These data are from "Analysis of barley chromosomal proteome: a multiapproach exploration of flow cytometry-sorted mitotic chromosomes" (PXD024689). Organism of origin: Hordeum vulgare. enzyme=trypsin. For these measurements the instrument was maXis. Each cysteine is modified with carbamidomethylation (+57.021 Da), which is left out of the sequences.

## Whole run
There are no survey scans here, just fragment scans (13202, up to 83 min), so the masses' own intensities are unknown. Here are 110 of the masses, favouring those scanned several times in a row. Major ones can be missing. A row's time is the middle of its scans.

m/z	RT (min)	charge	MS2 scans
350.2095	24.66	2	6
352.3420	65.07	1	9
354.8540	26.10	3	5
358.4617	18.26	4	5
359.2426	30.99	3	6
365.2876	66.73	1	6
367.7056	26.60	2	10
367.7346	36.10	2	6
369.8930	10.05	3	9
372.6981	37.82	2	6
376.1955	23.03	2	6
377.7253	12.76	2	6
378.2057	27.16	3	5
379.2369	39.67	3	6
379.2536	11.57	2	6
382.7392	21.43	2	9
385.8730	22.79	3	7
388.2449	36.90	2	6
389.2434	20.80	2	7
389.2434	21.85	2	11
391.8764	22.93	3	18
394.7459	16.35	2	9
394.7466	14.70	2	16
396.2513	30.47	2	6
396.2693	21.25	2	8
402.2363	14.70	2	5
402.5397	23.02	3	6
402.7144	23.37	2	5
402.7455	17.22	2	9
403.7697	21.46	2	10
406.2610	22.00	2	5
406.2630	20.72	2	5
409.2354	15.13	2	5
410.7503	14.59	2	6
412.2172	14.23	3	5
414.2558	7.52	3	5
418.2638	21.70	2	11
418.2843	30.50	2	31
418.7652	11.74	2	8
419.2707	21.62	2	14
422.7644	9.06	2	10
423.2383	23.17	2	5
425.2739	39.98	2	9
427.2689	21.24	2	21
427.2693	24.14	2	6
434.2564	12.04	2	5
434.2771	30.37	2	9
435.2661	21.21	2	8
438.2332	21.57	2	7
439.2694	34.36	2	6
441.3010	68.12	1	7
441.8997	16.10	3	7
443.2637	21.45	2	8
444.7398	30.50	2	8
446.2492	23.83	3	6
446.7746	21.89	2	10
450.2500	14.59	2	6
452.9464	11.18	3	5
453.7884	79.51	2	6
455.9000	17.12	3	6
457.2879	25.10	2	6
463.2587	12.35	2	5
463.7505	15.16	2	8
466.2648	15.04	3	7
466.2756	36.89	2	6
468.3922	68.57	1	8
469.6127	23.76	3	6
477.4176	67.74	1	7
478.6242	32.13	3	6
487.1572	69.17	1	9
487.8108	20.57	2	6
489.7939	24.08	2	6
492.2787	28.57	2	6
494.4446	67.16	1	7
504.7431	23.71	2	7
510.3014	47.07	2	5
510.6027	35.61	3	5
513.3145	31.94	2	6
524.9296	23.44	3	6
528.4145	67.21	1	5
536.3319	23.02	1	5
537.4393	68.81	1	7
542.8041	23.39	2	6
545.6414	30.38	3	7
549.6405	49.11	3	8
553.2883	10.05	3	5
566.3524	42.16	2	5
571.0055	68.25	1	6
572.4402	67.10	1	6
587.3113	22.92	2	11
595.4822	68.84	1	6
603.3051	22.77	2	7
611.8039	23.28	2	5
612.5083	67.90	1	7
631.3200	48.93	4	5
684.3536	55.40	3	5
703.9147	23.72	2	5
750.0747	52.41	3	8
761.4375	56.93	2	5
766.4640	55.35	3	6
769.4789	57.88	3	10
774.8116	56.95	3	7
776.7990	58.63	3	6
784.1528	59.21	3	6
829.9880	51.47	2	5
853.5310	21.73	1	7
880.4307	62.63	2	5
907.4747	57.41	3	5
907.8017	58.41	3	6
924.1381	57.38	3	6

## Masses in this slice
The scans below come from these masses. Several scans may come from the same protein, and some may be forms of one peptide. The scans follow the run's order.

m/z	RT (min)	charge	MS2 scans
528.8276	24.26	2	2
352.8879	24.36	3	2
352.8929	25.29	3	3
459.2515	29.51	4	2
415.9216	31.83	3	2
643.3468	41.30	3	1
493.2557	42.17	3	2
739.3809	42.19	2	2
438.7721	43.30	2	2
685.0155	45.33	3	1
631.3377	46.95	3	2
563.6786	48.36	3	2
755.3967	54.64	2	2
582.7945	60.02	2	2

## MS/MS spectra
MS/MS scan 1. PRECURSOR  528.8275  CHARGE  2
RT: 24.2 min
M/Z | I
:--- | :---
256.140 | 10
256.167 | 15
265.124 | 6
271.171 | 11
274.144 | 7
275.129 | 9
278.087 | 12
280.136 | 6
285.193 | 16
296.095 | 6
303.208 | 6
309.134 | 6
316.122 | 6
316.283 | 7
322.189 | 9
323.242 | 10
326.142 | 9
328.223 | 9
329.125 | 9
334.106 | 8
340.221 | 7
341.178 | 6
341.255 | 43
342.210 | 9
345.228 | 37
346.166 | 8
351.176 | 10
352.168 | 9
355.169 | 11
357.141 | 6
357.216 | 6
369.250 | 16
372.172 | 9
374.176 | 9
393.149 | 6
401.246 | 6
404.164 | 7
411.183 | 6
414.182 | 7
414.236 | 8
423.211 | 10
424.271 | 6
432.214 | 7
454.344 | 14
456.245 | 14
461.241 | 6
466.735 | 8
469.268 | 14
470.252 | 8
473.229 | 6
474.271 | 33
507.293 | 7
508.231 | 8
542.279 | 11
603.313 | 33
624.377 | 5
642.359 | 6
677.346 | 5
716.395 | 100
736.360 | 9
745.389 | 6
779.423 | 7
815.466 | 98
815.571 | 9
Interpretation: LKVLEEGLR
Probability: 99%
Source protein: Uncharacterized protein (LOC123395302, A0A8I7BDI1)
Identified fragments: 323.242 = b3-H2O, 341.255 = b3, 345.228 = y3, 454.344 = b4, 474.271 = y4, 603.313 = y5, 716.395 = y6, 815.466 = y7

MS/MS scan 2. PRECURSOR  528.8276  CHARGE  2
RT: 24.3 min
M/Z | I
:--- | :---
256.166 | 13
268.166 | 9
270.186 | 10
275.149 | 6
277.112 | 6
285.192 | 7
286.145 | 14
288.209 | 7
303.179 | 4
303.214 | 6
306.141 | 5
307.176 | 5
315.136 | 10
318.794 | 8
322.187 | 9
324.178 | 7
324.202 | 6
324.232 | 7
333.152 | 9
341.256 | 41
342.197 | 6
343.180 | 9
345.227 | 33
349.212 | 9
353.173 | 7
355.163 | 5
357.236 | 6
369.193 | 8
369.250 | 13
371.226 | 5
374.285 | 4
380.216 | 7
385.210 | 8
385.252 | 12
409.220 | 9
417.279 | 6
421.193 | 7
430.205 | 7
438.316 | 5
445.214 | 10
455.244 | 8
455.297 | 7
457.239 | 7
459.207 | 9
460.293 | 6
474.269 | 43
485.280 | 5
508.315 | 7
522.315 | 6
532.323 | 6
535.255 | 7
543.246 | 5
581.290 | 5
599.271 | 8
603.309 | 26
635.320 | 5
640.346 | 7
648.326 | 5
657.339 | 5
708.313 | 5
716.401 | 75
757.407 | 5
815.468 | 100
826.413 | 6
The same precursor as scan 1 and at about the same time. Shared peaks include that scan's b3, y3, y4, y5, y6 and y7.
Interpretation: LKVLEEGLR
Probability: 99%
Source protein: Uncharacterized protein (LOC123395302, A0A8I7BDI1)
Identified fragments: 288.209 = y2, 324.232 = b3-NH3, 341.256 = b3, 345.227 = y3, 457.239 = y4-NH3, 474.269 = y4, 603.309 = y5, 716.401 = y6, 815.468 = y7

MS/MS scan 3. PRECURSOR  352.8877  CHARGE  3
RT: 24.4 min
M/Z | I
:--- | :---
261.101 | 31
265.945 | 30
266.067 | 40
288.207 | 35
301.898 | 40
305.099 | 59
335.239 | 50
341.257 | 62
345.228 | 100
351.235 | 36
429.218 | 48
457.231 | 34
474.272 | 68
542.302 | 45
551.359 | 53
Same neutral mass as scan 2, at another charge and at about the same time. Recurring here: scan 2's b3, y2, y3 and y4.
Interpretation: LKVLEEGLR
Probability: 98%
Source protein: Uncharacterized protein (LOC123395302, A0A8I7BDI1)
Identified fragments: 288.207 = y2, 341.257 = b3, 345.228 = y3, 474.272 = y4

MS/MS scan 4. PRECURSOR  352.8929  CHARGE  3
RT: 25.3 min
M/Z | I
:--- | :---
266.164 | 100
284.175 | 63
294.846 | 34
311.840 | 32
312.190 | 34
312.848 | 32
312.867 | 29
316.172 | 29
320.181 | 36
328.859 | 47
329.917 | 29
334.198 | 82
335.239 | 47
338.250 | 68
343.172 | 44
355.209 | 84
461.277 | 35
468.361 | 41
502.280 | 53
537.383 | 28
Interpretation: KLILSFAHK
Probability: 99%
Source protein: Predicted protein (LOC123443189, F2DCH3)
Identified fragments: 266.164 = y2-H2O, 284.175 = y2, 338.250 = b3-NH3, 355.209 = y3, 461.277 = int(ILSF), 468.361 = b4, 502.280 = y4, 537.383 = b5-H2O

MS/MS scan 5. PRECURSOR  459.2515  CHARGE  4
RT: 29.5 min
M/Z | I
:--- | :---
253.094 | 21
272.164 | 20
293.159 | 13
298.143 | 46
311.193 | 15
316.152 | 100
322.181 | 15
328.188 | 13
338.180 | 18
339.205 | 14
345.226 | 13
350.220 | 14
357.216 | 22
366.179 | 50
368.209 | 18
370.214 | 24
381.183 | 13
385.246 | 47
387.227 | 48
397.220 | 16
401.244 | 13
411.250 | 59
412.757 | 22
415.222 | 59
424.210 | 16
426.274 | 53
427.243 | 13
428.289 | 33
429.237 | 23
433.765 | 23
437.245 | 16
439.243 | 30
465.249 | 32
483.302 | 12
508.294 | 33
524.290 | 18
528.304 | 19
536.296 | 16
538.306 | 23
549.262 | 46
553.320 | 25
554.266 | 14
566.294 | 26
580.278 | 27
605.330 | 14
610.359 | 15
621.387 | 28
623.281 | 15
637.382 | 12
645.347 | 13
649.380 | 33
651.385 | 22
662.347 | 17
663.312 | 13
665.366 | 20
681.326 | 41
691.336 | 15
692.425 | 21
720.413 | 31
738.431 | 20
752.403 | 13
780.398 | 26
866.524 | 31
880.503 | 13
Interpretation: unknown

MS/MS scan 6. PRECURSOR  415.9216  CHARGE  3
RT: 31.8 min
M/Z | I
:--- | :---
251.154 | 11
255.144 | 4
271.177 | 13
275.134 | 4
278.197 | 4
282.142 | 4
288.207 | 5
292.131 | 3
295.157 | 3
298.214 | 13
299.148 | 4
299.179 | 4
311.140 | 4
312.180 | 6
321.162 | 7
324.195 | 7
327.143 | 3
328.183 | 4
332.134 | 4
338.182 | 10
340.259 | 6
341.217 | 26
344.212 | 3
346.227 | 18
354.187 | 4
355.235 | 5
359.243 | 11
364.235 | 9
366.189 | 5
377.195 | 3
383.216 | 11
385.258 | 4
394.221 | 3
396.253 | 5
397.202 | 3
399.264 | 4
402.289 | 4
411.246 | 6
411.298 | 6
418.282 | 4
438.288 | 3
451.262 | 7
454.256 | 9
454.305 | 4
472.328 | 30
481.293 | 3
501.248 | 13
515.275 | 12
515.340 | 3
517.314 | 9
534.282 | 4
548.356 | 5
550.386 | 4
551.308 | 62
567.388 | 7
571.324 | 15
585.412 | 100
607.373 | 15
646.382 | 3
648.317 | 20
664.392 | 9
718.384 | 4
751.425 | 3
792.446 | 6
Interpretation: IQVLQLPAHAR
Probability: 98%
Source protein: FG-GAP repeat-containing protein (LOC123401449, A0A8I7BG44)
Identified fragments: 324.195 = b3-NH3, 341.217 = b3, 355.235 = int(LQL), 366.189 = y3-NH3, 377.195 = int(PAHA), 383.216 = y3, 454.256 = y4, 454.305 = b4, 534.282 = y5-NH3, 551.308 = y5, 664.392 = y6, 792.446 = y7

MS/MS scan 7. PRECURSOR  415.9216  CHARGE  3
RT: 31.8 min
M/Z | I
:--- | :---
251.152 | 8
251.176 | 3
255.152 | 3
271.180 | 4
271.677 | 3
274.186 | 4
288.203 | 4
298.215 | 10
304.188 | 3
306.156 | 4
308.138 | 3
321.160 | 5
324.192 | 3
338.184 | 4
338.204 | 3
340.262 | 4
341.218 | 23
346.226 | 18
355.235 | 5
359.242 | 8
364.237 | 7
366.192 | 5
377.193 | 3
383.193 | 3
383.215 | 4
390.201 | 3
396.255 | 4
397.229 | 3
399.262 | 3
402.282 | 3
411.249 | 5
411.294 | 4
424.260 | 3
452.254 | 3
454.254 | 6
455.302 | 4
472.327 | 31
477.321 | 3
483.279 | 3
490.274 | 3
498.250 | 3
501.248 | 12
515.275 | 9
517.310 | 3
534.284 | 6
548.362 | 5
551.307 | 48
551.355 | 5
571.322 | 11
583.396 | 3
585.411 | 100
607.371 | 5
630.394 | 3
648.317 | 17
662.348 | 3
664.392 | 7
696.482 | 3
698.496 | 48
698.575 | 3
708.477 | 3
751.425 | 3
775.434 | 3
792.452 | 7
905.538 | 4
Same precursor as scan 6 and at about the same time. Recurring here: scan 6's b3, y3, y4, y5, y6 and y7.
Interpretation: IQVLQLPAHAR
Probability: 99%
Source protein: FG-GAP repeat-containing protein (LOC123401449, A0A8I7BG44)
Identified fragments: 306.156 = int(PAH), 324.192 = b3-NH3, 341.218 = b3, 355.235 = int(LQL), 366.192 = y3-NH3, 377.193 = int(PAHA), 383.215 = y3, 454.254 = y4, 534.284 = y5-NH3, 551.307 = y5, 664.392 = y6, 792.452 = y7, 905.538 = y8

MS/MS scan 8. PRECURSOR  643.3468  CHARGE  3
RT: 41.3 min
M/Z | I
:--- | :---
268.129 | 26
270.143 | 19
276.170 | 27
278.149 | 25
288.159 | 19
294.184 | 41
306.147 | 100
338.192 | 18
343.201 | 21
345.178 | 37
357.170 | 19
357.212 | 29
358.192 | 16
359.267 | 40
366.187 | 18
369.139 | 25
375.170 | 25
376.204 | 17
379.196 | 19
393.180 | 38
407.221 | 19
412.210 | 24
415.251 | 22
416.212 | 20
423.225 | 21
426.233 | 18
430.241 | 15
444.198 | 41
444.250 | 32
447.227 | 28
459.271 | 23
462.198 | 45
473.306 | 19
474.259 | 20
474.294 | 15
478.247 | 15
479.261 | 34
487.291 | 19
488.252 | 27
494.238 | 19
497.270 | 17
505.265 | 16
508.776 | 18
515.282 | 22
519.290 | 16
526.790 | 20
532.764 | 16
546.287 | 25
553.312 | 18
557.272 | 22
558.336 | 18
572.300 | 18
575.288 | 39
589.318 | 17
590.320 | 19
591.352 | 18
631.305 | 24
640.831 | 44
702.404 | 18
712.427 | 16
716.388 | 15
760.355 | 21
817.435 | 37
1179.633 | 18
Interpretation: SFASSLGVPHKDVEDVIK
Probability: 90%
Source protein: phenylalanine--tRNA ligase (LOC123397175, M0XY01)
Identified fragments: 278.149 = a3, 288.159 = int(SSL), 306.147 = b3, 343.201 = int(KDV), 345.178 = int(SSLG), 357.212 = int(SLGV), 359.267 = y3, 375.170 = b4-H2O, 393.180 = b4, 462.198 = b5-H2O, 474.294 = y4, 478.247 = int(PHKD), 575.288 = b6-H2O, 590.320 = y10^2, 702.404 = y6, 716.388 = y13-NH3^2, 817.435 = y7, 1179.633 = y10

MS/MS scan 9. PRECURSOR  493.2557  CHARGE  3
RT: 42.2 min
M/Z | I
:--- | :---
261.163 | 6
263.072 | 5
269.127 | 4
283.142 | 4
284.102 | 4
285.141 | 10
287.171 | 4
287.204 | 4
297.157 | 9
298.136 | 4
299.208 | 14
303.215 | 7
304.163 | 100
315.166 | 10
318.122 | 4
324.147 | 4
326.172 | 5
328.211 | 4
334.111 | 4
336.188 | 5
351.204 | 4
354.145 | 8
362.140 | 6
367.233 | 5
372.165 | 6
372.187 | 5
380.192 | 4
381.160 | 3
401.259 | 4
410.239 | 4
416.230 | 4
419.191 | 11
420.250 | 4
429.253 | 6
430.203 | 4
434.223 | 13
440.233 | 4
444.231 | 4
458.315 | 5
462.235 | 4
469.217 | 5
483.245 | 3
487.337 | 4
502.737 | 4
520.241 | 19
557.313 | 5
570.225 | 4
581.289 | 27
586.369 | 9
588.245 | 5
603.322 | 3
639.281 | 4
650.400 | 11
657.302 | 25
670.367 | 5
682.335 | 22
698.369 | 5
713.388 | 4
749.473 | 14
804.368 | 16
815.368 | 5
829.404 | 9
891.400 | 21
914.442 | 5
Interpretation: IFVGGLSFHTDER
Probability: 99%
Source protein: Uncharacterized protein (LOC123447135, A0A8I6X8X3)
Identified fragments: 261.163 = b2, 304.163 = y2, 315.166 = int(GGLS), 354.145 = int(HTD), 419.191 = y3, 520.241 = y4, 639.281 = y5-H2O, 657.302 = y5, 804.368 = y6, 891.400 = y7

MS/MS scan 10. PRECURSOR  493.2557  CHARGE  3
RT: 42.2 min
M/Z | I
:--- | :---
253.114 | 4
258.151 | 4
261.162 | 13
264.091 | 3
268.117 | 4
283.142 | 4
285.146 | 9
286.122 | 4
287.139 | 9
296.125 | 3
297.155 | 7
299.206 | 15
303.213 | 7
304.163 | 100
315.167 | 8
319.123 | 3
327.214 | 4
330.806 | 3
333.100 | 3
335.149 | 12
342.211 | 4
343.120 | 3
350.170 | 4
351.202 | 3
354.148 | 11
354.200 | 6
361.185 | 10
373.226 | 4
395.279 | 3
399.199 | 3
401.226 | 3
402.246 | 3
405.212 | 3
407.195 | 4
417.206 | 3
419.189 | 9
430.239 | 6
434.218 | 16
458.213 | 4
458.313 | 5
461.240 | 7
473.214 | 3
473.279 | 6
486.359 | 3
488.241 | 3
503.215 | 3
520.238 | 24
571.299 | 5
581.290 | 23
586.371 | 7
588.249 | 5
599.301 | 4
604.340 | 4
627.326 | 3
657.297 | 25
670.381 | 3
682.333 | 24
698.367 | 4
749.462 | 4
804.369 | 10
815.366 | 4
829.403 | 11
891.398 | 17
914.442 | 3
Same precursor as scan 9 and at about the same time. Recurring here: that scan's b2, y2, y3, y4, y5, y6 and y7.
Interpretation: IFVGGLSFHTDER
Probability: 99%
Source protein: Uncharacterized protein (LOC123447135, A0A8I6X8X3)
Identified fragments: 261.162 = b2, 287.139 = y2-NH3, 304.163 = y2, 315.167 = int(GGLS), 405.212 = int(GLSF), 419.189 = y3, 473.214 = int(SFHT), 503.215 = y4-NH3, 520.238 = y4, 657.297 = y5, 804.369 = y6, 891.398 = y7

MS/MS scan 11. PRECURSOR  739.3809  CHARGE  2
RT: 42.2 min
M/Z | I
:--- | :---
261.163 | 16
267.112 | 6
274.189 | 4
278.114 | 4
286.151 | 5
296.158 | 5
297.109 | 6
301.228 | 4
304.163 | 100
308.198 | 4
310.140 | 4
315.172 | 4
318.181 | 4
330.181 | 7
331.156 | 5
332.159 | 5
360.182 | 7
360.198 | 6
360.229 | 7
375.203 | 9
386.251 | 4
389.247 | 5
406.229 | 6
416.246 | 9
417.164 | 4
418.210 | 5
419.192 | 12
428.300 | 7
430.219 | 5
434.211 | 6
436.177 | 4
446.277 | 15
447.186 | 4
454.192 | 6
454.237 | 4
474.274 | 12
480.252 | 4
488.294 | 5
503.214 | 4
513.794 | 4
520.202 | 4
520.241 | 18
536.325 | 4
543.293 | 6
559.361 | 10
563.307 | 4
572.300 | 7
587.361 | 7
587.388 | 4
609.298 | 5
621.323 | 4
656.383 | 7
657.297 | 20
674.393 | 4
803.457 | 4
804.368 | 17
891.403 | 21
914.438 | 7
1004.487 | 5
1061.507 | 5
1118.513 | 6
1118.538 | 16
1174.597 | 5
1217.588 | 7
The same neutral mass as scan 9, in a different charge state and at about the same time. The peaks in common include scan 9's b2, y2, y3, y4, y5, y6 and y7.
Interpretation: IFVGGLSFHTDER
Probability: 99%
Source protein: Uncharacterized protein (LOC123447135, A0A8I6X8X3)
Identified fragments: 261.163 = b2, 286.151 = y2-H2O, 304.163 = y2, 360.229 = b3, 419.192 = y3, 446.277 = a5, 474.274 = b5, 503.214 = y4-NH3, 520.241 = y4, 559.361 = a6, 587.361 = b6, 609.298 = y11^2, 656.383 = b7-H2O, 657.297 = y5, 674.393 = b7, 803.457 = b8-H2O, 804.368 = y6, 891.403 = y7, 1004.487 = y8, 1061.507 = y9, 1118.513 = y10, 1174.597 = b11, 1217.588 = y11

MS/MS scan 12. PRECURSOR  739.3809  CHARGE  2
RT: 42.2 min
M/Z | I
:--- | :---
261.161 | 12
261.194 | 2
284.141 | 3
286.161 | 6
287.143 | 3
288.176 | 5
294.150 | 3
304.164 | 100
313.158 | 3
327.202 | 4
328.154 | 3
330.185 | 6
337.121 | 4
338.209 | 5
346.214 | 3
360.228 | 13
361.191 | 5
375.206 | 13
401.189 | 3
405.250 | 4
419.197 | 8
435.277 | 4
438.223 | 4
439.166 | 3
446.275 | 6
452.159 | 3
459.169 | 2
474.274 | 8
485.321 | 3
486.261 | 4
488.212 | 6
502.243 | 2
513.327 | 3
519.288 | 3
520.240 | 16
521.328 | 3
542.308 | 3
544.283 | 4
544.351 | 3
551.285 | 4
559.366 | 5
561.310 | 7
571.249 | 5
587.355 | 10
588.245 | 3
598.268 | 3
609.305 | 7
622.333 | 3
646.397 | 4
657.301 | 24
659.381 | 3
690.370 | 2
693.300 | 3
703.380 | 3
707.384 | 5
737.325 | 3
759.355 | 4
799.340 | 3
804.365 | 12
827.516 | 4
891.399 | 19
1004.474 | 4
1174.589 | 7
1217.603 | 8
Same precursor as scan 11 and at about the same time. Recurring here: scan 11's y3, y4, y5, y6, y7, y8, y11 and y11^2.
Interpretation: IFVGGLSFHTDER
Probability: 99%
Source protein: Uncharacterized protein (LOC123447135, A0A8I6X8X3)
Identified fragments: 261.161 = b2, 304.164 = y2, 327.202 = int(VGGL), 360.228 = b3, 361.191 = int(FVGG), 419.197 = y3, 474.274 = b5, 520.240 = y4, 559.366 = a6, 587.355 = b6, 609.305 = y11^2, 657.301 = y5, 804.365 = y6, 891.399 = y7, 1004.474 = y8, 1174.589 = b11, 1217.603 = y11

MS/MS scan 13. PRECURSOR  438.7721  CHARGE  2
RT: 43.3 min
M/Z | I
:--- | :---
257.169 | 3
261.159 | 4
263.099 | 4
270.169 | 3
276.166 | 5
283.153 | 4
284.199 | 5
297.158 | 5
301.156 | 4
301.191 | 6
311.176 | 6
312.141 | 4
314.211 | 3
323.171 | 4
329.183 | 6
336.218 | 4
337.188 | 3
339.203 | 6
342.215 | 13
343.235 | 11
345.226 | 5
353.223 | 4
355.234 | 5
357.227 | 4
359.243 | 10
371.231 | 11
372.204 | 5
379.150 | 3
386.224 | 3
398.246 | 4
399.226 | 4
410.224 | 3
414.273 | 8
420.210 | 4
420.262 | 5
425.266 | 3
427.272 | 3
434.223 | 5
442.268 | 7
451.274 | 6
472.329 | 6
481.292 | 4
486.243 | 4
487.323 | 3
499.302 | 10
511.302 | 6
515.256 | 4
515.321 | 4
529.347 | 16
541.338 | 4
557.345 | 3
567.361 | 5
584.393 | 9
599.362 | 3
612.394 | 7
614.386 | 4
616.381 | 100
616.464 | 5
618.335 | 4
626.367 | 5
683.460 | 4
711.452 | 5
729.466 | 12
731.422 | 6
Interpretation: FLSGLLAR
Probability: 99%
Source protein: Predicted protein (LOC123449476, F2CZ51)
Identified fragments: 261.159 = b2, 284.199 = int(GLL), 342.215 = y3-NH3, 355.234 = int(GLLA), 359.243 = y3, 371.231 = int(LSGL), 472.329 = y4, 529.347 = y5, 599.362 = y6-NH3, 616.381 = y6, 711.452 = y7-H2O, 729.466 = y7

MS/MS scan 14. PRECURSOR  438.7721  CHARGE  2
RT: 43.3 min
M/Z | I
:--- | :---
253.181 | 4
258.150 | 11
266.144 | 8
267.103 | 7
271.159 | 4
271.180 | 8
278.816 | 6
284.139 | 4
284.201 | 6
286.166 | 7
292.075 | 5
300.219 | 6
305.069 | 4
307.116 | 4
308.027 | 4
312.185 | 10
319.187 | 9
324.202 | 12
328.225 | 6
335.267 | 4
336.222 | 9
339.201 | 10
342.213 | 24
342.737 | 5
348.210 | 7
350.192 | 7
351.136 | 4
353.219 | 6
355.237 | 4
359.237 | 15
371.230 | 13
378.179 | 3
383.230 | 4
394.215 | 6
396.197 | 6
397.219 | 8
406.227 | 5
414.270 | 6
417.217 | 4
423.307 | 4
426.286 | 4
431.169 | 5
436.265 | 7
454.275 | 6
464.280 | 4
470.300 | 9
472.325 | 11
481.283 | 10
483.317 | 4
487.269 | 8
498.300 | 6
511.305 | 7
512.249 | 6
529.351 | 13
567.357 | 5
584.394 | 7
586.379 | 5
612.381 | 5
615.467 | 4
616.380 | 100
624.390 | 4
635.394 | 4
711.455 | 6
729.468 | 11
The same precursor as scan 13 and at about the same time. The peaks in common include scan 13's y3, y4, y5, y6 and y7.
Interpretation: FLSGLLAR
Probability: 99%
Source protein: Predicted protein (LOC123449476, F2CZ51)
Identified fragments: 342.213 = y3-NH3, 355.237 = int(GLLA), 359.237 = y3, 371.230 = int(LSGL), 472.325 = y4, 529.351 = y5, 616.380 = y6, 711.455 = y7-H2O, 729.468 = y7

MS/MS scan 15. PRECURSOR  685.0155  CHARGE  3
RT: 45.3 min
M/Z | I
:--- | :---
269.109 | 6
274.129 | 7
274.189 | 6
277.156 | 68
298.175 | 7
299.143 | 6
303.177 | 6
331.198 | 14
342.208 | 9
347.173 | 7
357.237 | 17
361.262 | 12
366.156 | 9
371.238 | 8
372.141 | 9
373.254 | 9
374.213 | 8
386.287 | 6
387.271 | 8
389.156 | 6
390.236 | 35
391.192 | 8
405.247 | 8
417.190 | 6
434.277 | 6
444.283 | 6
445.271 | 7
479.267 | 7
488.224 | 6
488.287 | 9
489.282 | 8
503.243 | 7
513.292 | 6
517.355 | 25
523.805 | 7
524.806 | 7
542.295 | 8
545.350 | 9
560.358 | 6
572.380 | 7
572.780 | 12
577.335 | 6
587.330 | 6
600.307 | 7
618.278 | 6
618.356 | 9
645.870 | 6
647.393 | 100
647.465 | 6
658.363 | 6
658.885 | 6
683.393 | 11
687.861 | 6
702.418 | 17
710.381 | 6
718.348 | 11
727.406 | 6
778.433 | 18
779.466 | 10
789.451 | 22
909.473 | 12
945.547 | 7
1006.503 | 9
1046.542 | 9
Interpretation: LYILDHHDHMMPYLVR
Probability: 99%
Source protein: Lipoxygenase (LOC123452149, F2D961)
Identified fragments: 274.189 = y2, 277.156 = b2, 374.213 = int(PYL), 387.271 = y3, 390.236 = b3, 479.267 = int(ILDH), 503.243 = int(LDHH), 572.780 = b9^2, 618.356 = b5, 647.393 = y5, 718.348 = y11^2, 778.433 = y6, 909.473 = y7, 1046.542 = y8

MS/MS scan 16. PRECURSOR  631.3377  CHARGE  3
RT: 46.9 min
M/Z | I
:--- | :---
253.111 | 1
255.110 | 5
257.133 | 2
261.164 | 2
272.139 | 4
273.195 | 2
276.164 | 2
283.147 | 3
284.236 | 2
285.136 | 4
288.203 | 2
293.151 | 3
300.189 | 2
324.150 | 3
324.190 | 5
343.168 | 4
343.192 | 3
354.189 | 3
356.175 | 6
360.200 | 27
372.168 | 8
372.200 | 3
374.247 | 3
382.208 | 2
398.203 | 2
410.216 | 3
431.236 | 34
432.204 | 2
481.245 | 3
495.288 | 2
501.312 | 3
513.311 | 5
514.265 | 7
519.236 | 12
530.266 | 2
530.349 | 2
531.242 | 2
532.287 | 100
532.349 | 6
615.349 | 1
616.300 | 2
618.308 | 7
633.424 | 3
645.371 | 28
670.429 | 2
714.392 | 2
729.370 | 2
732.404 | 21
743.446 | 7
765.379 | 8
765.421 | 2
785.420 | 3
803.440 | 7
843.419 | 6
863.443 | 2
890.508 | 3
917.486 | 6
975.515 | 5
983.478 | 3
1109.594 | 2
Interpretation: unknown

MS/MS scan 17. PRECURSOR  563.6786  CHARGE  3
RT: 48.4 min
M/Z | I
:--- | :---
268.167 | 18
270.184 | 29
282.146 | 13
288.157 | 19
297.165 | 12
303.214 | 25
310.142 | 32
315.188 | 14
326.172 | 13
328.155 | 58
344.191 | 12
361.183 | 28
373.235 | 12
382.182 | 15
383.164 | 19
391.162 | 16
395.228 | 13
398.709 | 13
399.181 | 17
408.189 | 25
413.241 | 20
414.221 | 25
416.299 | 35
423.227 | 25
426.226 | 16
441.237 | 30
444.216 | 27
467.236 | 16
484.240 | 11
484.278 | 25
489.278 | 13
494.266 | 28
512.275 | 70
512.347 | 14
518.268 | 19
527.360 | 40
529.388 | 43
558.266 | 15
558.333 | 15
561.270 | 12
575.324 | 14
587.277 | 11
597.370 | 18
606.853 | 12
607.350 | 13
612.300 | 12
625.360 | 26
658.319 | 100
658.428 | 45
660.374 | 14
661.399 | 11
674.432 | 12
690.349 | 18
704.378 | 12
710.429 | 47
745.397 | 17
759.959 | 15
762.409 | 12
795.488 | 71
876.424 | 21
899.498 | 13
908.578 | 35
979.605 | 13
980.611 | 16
Interpretation: VAVPETLALHELLKR
Probability: 99%
Source protein: Epidermal patterning factor-like protein (LOC123452901, A0A8I6YPZ0)
Identified fragments: 268.167 = int(AVP), 270.184 = b3, 303.214 = y2, 326.172 = int(VPE), 416.299 = y3, 441.237 = int(PETL), 512.275 = int(PETLA), 512.347 = y4-NH3, 529.388 = y4, 597.370 = y10^2, 625.360 = int(PETLAL), 658.428 = y5, 710.429 = y12^2, 759.959 = y13^2, 795.488 = y6, 908.578 = y7, 979.605 = y8

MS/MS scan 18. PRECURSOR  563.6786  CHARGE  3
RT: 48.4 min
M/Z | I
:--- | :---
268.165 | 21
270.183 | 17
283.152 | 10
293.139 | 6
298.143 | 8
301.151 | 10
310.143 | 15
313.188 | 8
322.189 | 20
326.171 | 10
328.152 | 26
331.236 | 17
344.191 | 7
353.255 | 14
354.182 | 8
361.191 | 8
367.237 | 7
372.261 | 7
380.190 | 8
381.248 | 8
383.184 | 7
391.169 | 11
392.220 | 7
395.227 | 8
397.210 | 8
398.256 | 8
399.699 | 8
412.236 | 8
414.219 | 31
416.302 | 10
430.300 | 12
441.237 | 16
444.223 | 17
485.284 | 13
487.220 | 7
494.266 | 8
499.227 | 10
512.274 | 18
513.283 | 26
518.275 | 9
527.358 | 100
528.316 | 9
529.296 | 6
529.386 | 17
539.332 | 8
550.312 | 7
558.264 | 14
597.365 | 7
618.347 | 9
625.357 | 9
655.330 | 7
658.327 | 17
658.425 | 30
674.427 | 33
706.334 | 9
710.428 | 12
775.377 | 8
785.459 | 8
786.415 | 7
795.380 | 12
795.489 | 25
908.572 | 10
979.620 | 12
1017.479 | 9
The same precursor as scan 17 and at about the same time. Shared peaks include that scan's b3, y3, y4, y5, y6, y7, y8 and y12^2.
Interpretation: VAVPETLALHELLKR
Probability: 99%
Source protein: Epidermal patterning factor-like protein (LOC123452901, A0A8I6YPZ0)
Identified fragments: 270.183 = b3, 367.237 = b4, 416.302 = y3, 529.386 = y4, 658.425 = y5, 710.428 = y12^2, 795.489 = y6, 908.572 = y7, 979.620 = y8
Likely also present: IYHVFDNQFPVAIK [z=3] - 331.236 = y3, 414.219 = b3, 513.283 = b4, 527.358 = y5, 674.427 = y6, 775.377 = b6

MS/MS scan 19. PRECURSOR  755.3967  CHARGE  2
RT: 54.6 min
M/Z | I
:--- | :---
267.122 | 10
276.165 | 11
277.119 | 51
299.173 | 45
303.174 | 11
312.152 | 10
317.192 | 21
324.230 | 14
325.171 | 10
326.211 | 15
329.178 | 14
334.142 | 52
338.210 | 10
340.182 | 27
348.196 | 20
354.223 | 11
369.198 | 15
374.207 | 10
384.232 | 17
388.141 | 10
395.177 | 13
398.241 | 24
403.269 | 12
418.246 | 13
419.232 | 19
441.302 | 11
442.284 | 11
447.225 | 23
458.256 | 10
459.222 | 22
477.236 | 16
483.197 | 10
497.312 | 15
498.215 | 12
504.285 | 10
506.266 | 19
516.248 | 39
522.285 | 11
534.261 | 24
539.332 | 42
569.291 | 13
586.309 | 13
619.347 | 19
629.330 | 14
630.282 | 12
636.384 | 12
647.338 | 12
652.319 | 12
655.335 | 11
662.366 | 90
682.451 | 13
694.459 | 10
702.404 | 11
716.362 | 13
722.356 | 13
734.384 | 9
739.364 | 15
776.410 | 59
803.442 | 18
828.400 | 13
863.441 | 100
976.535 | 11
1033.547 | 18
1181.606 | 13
Interpretation: SIFEGLSNPFTAAR
Probability: 99%
Source protein: anthranilate synthase (LOC123426933, A0A8I6WPT8)
Identified fragments: 317.192 = y3, 334.142 = int(FEG), 348.196 = b3, 418.246 = y4, 447.225 = int(IFEG), 459.222 = b4-H2O, 477.236 = b4, 506.266 = a5, 516.248 = b5-H2O, 534.261 = b5, 619.347 = a6, 629.330 = b6-H2O, 647.338 = b6, 655.335 = y12^2, 662.366 = y6, 716.362 = b7-H2O, 734.384 = b7, 776.410 = y7, 863.441 = y8, 976.535 = y9, 1033.547 = y10

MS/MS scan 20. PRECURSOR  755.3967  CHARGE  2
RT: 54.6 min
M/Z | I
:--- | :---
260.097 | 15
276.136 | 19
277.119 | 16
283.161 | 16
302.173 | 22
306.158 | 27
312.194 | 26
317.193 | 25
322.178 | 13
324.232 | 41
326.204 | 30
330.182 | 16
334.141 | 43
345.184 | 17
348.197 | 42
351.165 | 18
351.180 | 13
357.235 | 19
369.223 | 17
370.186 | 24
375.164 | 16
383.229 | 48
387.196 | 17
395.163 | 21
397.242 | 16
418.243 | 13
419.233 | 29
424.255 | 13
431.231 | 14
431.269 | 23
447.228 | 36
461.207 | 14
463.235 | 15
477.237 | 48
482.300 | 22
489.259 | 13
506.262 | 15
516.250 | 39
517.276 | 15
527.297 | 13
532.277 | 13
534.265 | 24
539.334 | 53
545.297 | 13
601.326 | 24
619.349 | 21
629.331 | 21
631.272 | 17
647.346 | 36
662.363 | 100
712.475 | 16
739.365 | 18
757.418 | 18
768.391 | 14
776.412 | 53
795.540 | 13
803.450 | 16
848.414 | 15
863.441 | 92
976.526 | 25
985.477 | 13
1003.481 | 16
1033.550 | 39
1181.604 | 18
Same precursor as scan 19 and at about the same time. Shared peaks include scan 19's b6, y3, y4, y6, y7, y8, y9 and y10.
Interpretation: SIFEGLSNPFTAAR
Probability: 99%
Source protein: anthranilate synthase (LOC123426933, A0A8I6WPT8)
Identified fragments: 317.193 = y3, 330.182 = b3-H2O, 334.141 = int(FEG), 348.197 = b3, 418.243 = y4, 447.228 = int(IFEG), 477.237 = b4, 506.262 = a5, 516.250 = b5-H2O, 517.276 = y10^2, 534.265 = b5, 619.349 = a6, 629.331 = b6-H2O, 647.346 = b6, 662.363 = y6, 776.412 = y7, 848.414 = b8, 863.441 = y8, 976.526 = y9, 1033.550 = y10

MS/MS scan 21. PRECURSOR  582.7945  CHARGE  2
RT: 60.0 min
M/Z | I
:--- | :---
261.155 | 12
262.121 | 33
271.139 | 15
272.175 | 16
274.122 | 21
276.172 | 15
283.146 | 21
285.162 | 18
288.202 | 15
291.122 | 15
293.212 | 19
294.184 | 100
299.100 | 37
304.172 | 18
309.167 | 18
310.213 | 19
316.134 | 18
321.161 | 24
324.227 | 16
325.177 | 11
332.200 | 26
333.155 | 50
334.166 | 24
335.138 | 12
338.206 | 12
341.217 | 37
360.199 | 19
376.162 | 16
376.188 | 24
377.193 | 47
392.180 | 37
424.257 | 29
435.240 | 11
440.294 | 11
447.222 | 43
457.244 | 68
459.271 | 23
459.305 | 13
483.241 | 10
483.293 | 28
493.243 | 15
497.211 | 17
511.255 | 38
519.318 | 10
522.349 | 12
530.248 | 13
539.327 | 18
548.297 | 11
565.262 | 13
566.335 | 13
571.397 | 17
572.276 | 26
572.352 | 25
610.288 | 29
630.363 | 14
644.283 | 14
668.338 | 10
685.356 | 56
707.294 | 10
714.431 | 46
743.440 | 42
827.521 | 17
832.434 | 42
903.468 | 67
Interpretation: NFAFLDYFK
Probability: 99%
Source protein: Predicted protein (LOC123411149, F2CWH1)
Identified fragments: 262.121 = b2, 276.172 = y2-H2O, 294.184 = y2, 316.134 = b3-NH3, 332.200 = int(AFL), 333.155 = b3, 376.188 = int(FLD), 457.244 = y3, 572.276 = y4, 668.338 = y5-NH3, 685.356 = y5, 832.434 = y6, 903.468 = y7

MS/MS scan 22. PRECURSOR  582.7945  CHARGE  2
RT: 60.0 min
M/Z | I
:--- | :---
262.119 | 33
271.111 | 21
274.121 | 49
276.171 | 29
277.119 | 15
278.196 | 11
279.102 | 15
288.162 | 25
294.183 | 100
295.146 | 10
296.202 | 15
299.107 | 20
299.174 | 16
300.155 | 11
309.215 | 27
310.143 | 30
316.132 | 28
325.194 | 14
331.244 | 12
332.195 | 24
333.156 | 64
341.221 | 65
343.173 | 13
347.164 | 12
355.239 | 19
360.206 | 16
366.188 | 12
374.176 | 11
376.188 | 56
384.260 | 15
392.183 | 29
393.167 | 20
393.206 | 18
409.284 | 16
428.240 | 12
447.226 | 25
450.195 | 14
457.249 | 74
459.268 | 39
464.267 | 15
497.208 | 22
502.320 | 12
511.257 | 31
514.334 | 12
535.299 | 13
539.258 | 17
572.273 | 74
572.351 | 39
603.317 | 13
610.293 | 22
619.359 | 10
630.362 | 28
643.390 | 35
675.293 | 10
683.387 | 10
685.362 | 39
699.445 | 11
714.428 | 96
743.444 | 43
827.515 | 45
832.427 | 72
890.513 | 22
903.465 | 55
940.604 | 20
The same precursor as scan 21 and at about the same time. Recurring here: scan 21's b2, b3, y2, y3, y4, y5, y6 and y7.
Interpretation: NFAFLDYFK
Probability: 99%
Source protein: Predicted protein (LOC123411149, F2CWH1)
Identified fragments: 262.119 = b2, 276.171 = y2-H2O, 294.183 = y2, 316.132 = b3-NH3, 332.195 = int(AFL), 333.156 = b3, 376.188 = int(FLD), 392.183 = int(LDY), 447.226 = int(AFLD), 457.249 = y3, 572.273 = y4, 685.362 = y5, 832.427 = y6, 903.465 = y7

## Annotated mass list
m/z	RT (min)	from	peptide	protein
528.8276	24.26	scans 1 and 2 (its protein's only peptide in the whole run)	LKVLEEGLR	Uncharacterized protein (A0A8I7BDI1) (rests on one peptide)
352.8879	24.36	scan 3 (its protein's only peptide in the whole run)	LKVLEEGLR	Uncharacterized protein (A0A8I7BDI1) (rests on one peptide)
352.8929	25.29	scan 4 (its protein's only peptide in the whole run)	KLILSFAHK	Predicted protein (F2DCH3) (rests on one peptide)
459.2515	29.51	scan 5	not assigned	-
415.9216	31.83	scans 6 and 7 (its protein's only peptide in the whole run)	IQVLQLPAHAR	FG-GAP repeat-containing protein (A0A8I7BG44) (rests on one peptide)
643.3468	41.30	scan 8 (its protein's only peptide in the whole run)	SFASSLGVPHKDVEDVIK	phenylalanine--tRNA ligase (M0XY01) (rests on one peptide)
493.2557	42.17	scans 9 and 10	IFVGGLSFHTDER	Uncharacterized protein (A0A8I6X8X3)
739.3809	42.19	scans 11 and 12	IFVGGLSFHTDER	Uncharacterized protein (A0A8I6X8X3)
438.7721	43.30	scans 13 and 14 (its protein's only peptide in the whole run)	FLSGLLAR	Predicted protein (F2CZ51) (rests on one peptide)
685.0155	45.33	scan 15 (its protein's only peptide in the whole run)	LYILDHHDHMMPYLVR	Lipoxygenase (F2D961) (rests on one peptide)
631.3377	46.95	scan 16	not assigned	-
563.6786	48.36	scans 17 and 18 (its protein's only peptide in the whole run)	VAVPETLALHELLKR	Epidermal patterning factor-like protein (A0A8I6YPZ0) (rests on one peptide)
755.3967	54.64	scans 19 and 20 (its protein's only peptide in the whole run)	SIFEGLSNPFTAAR	anthranilate synthase (A0A8I6WPT8) (rests on one peptide)
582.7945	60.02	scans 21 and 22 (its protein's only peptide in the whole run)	NFAFLDYFK	Predicted protein (F2CWH1) (rests on one peptide)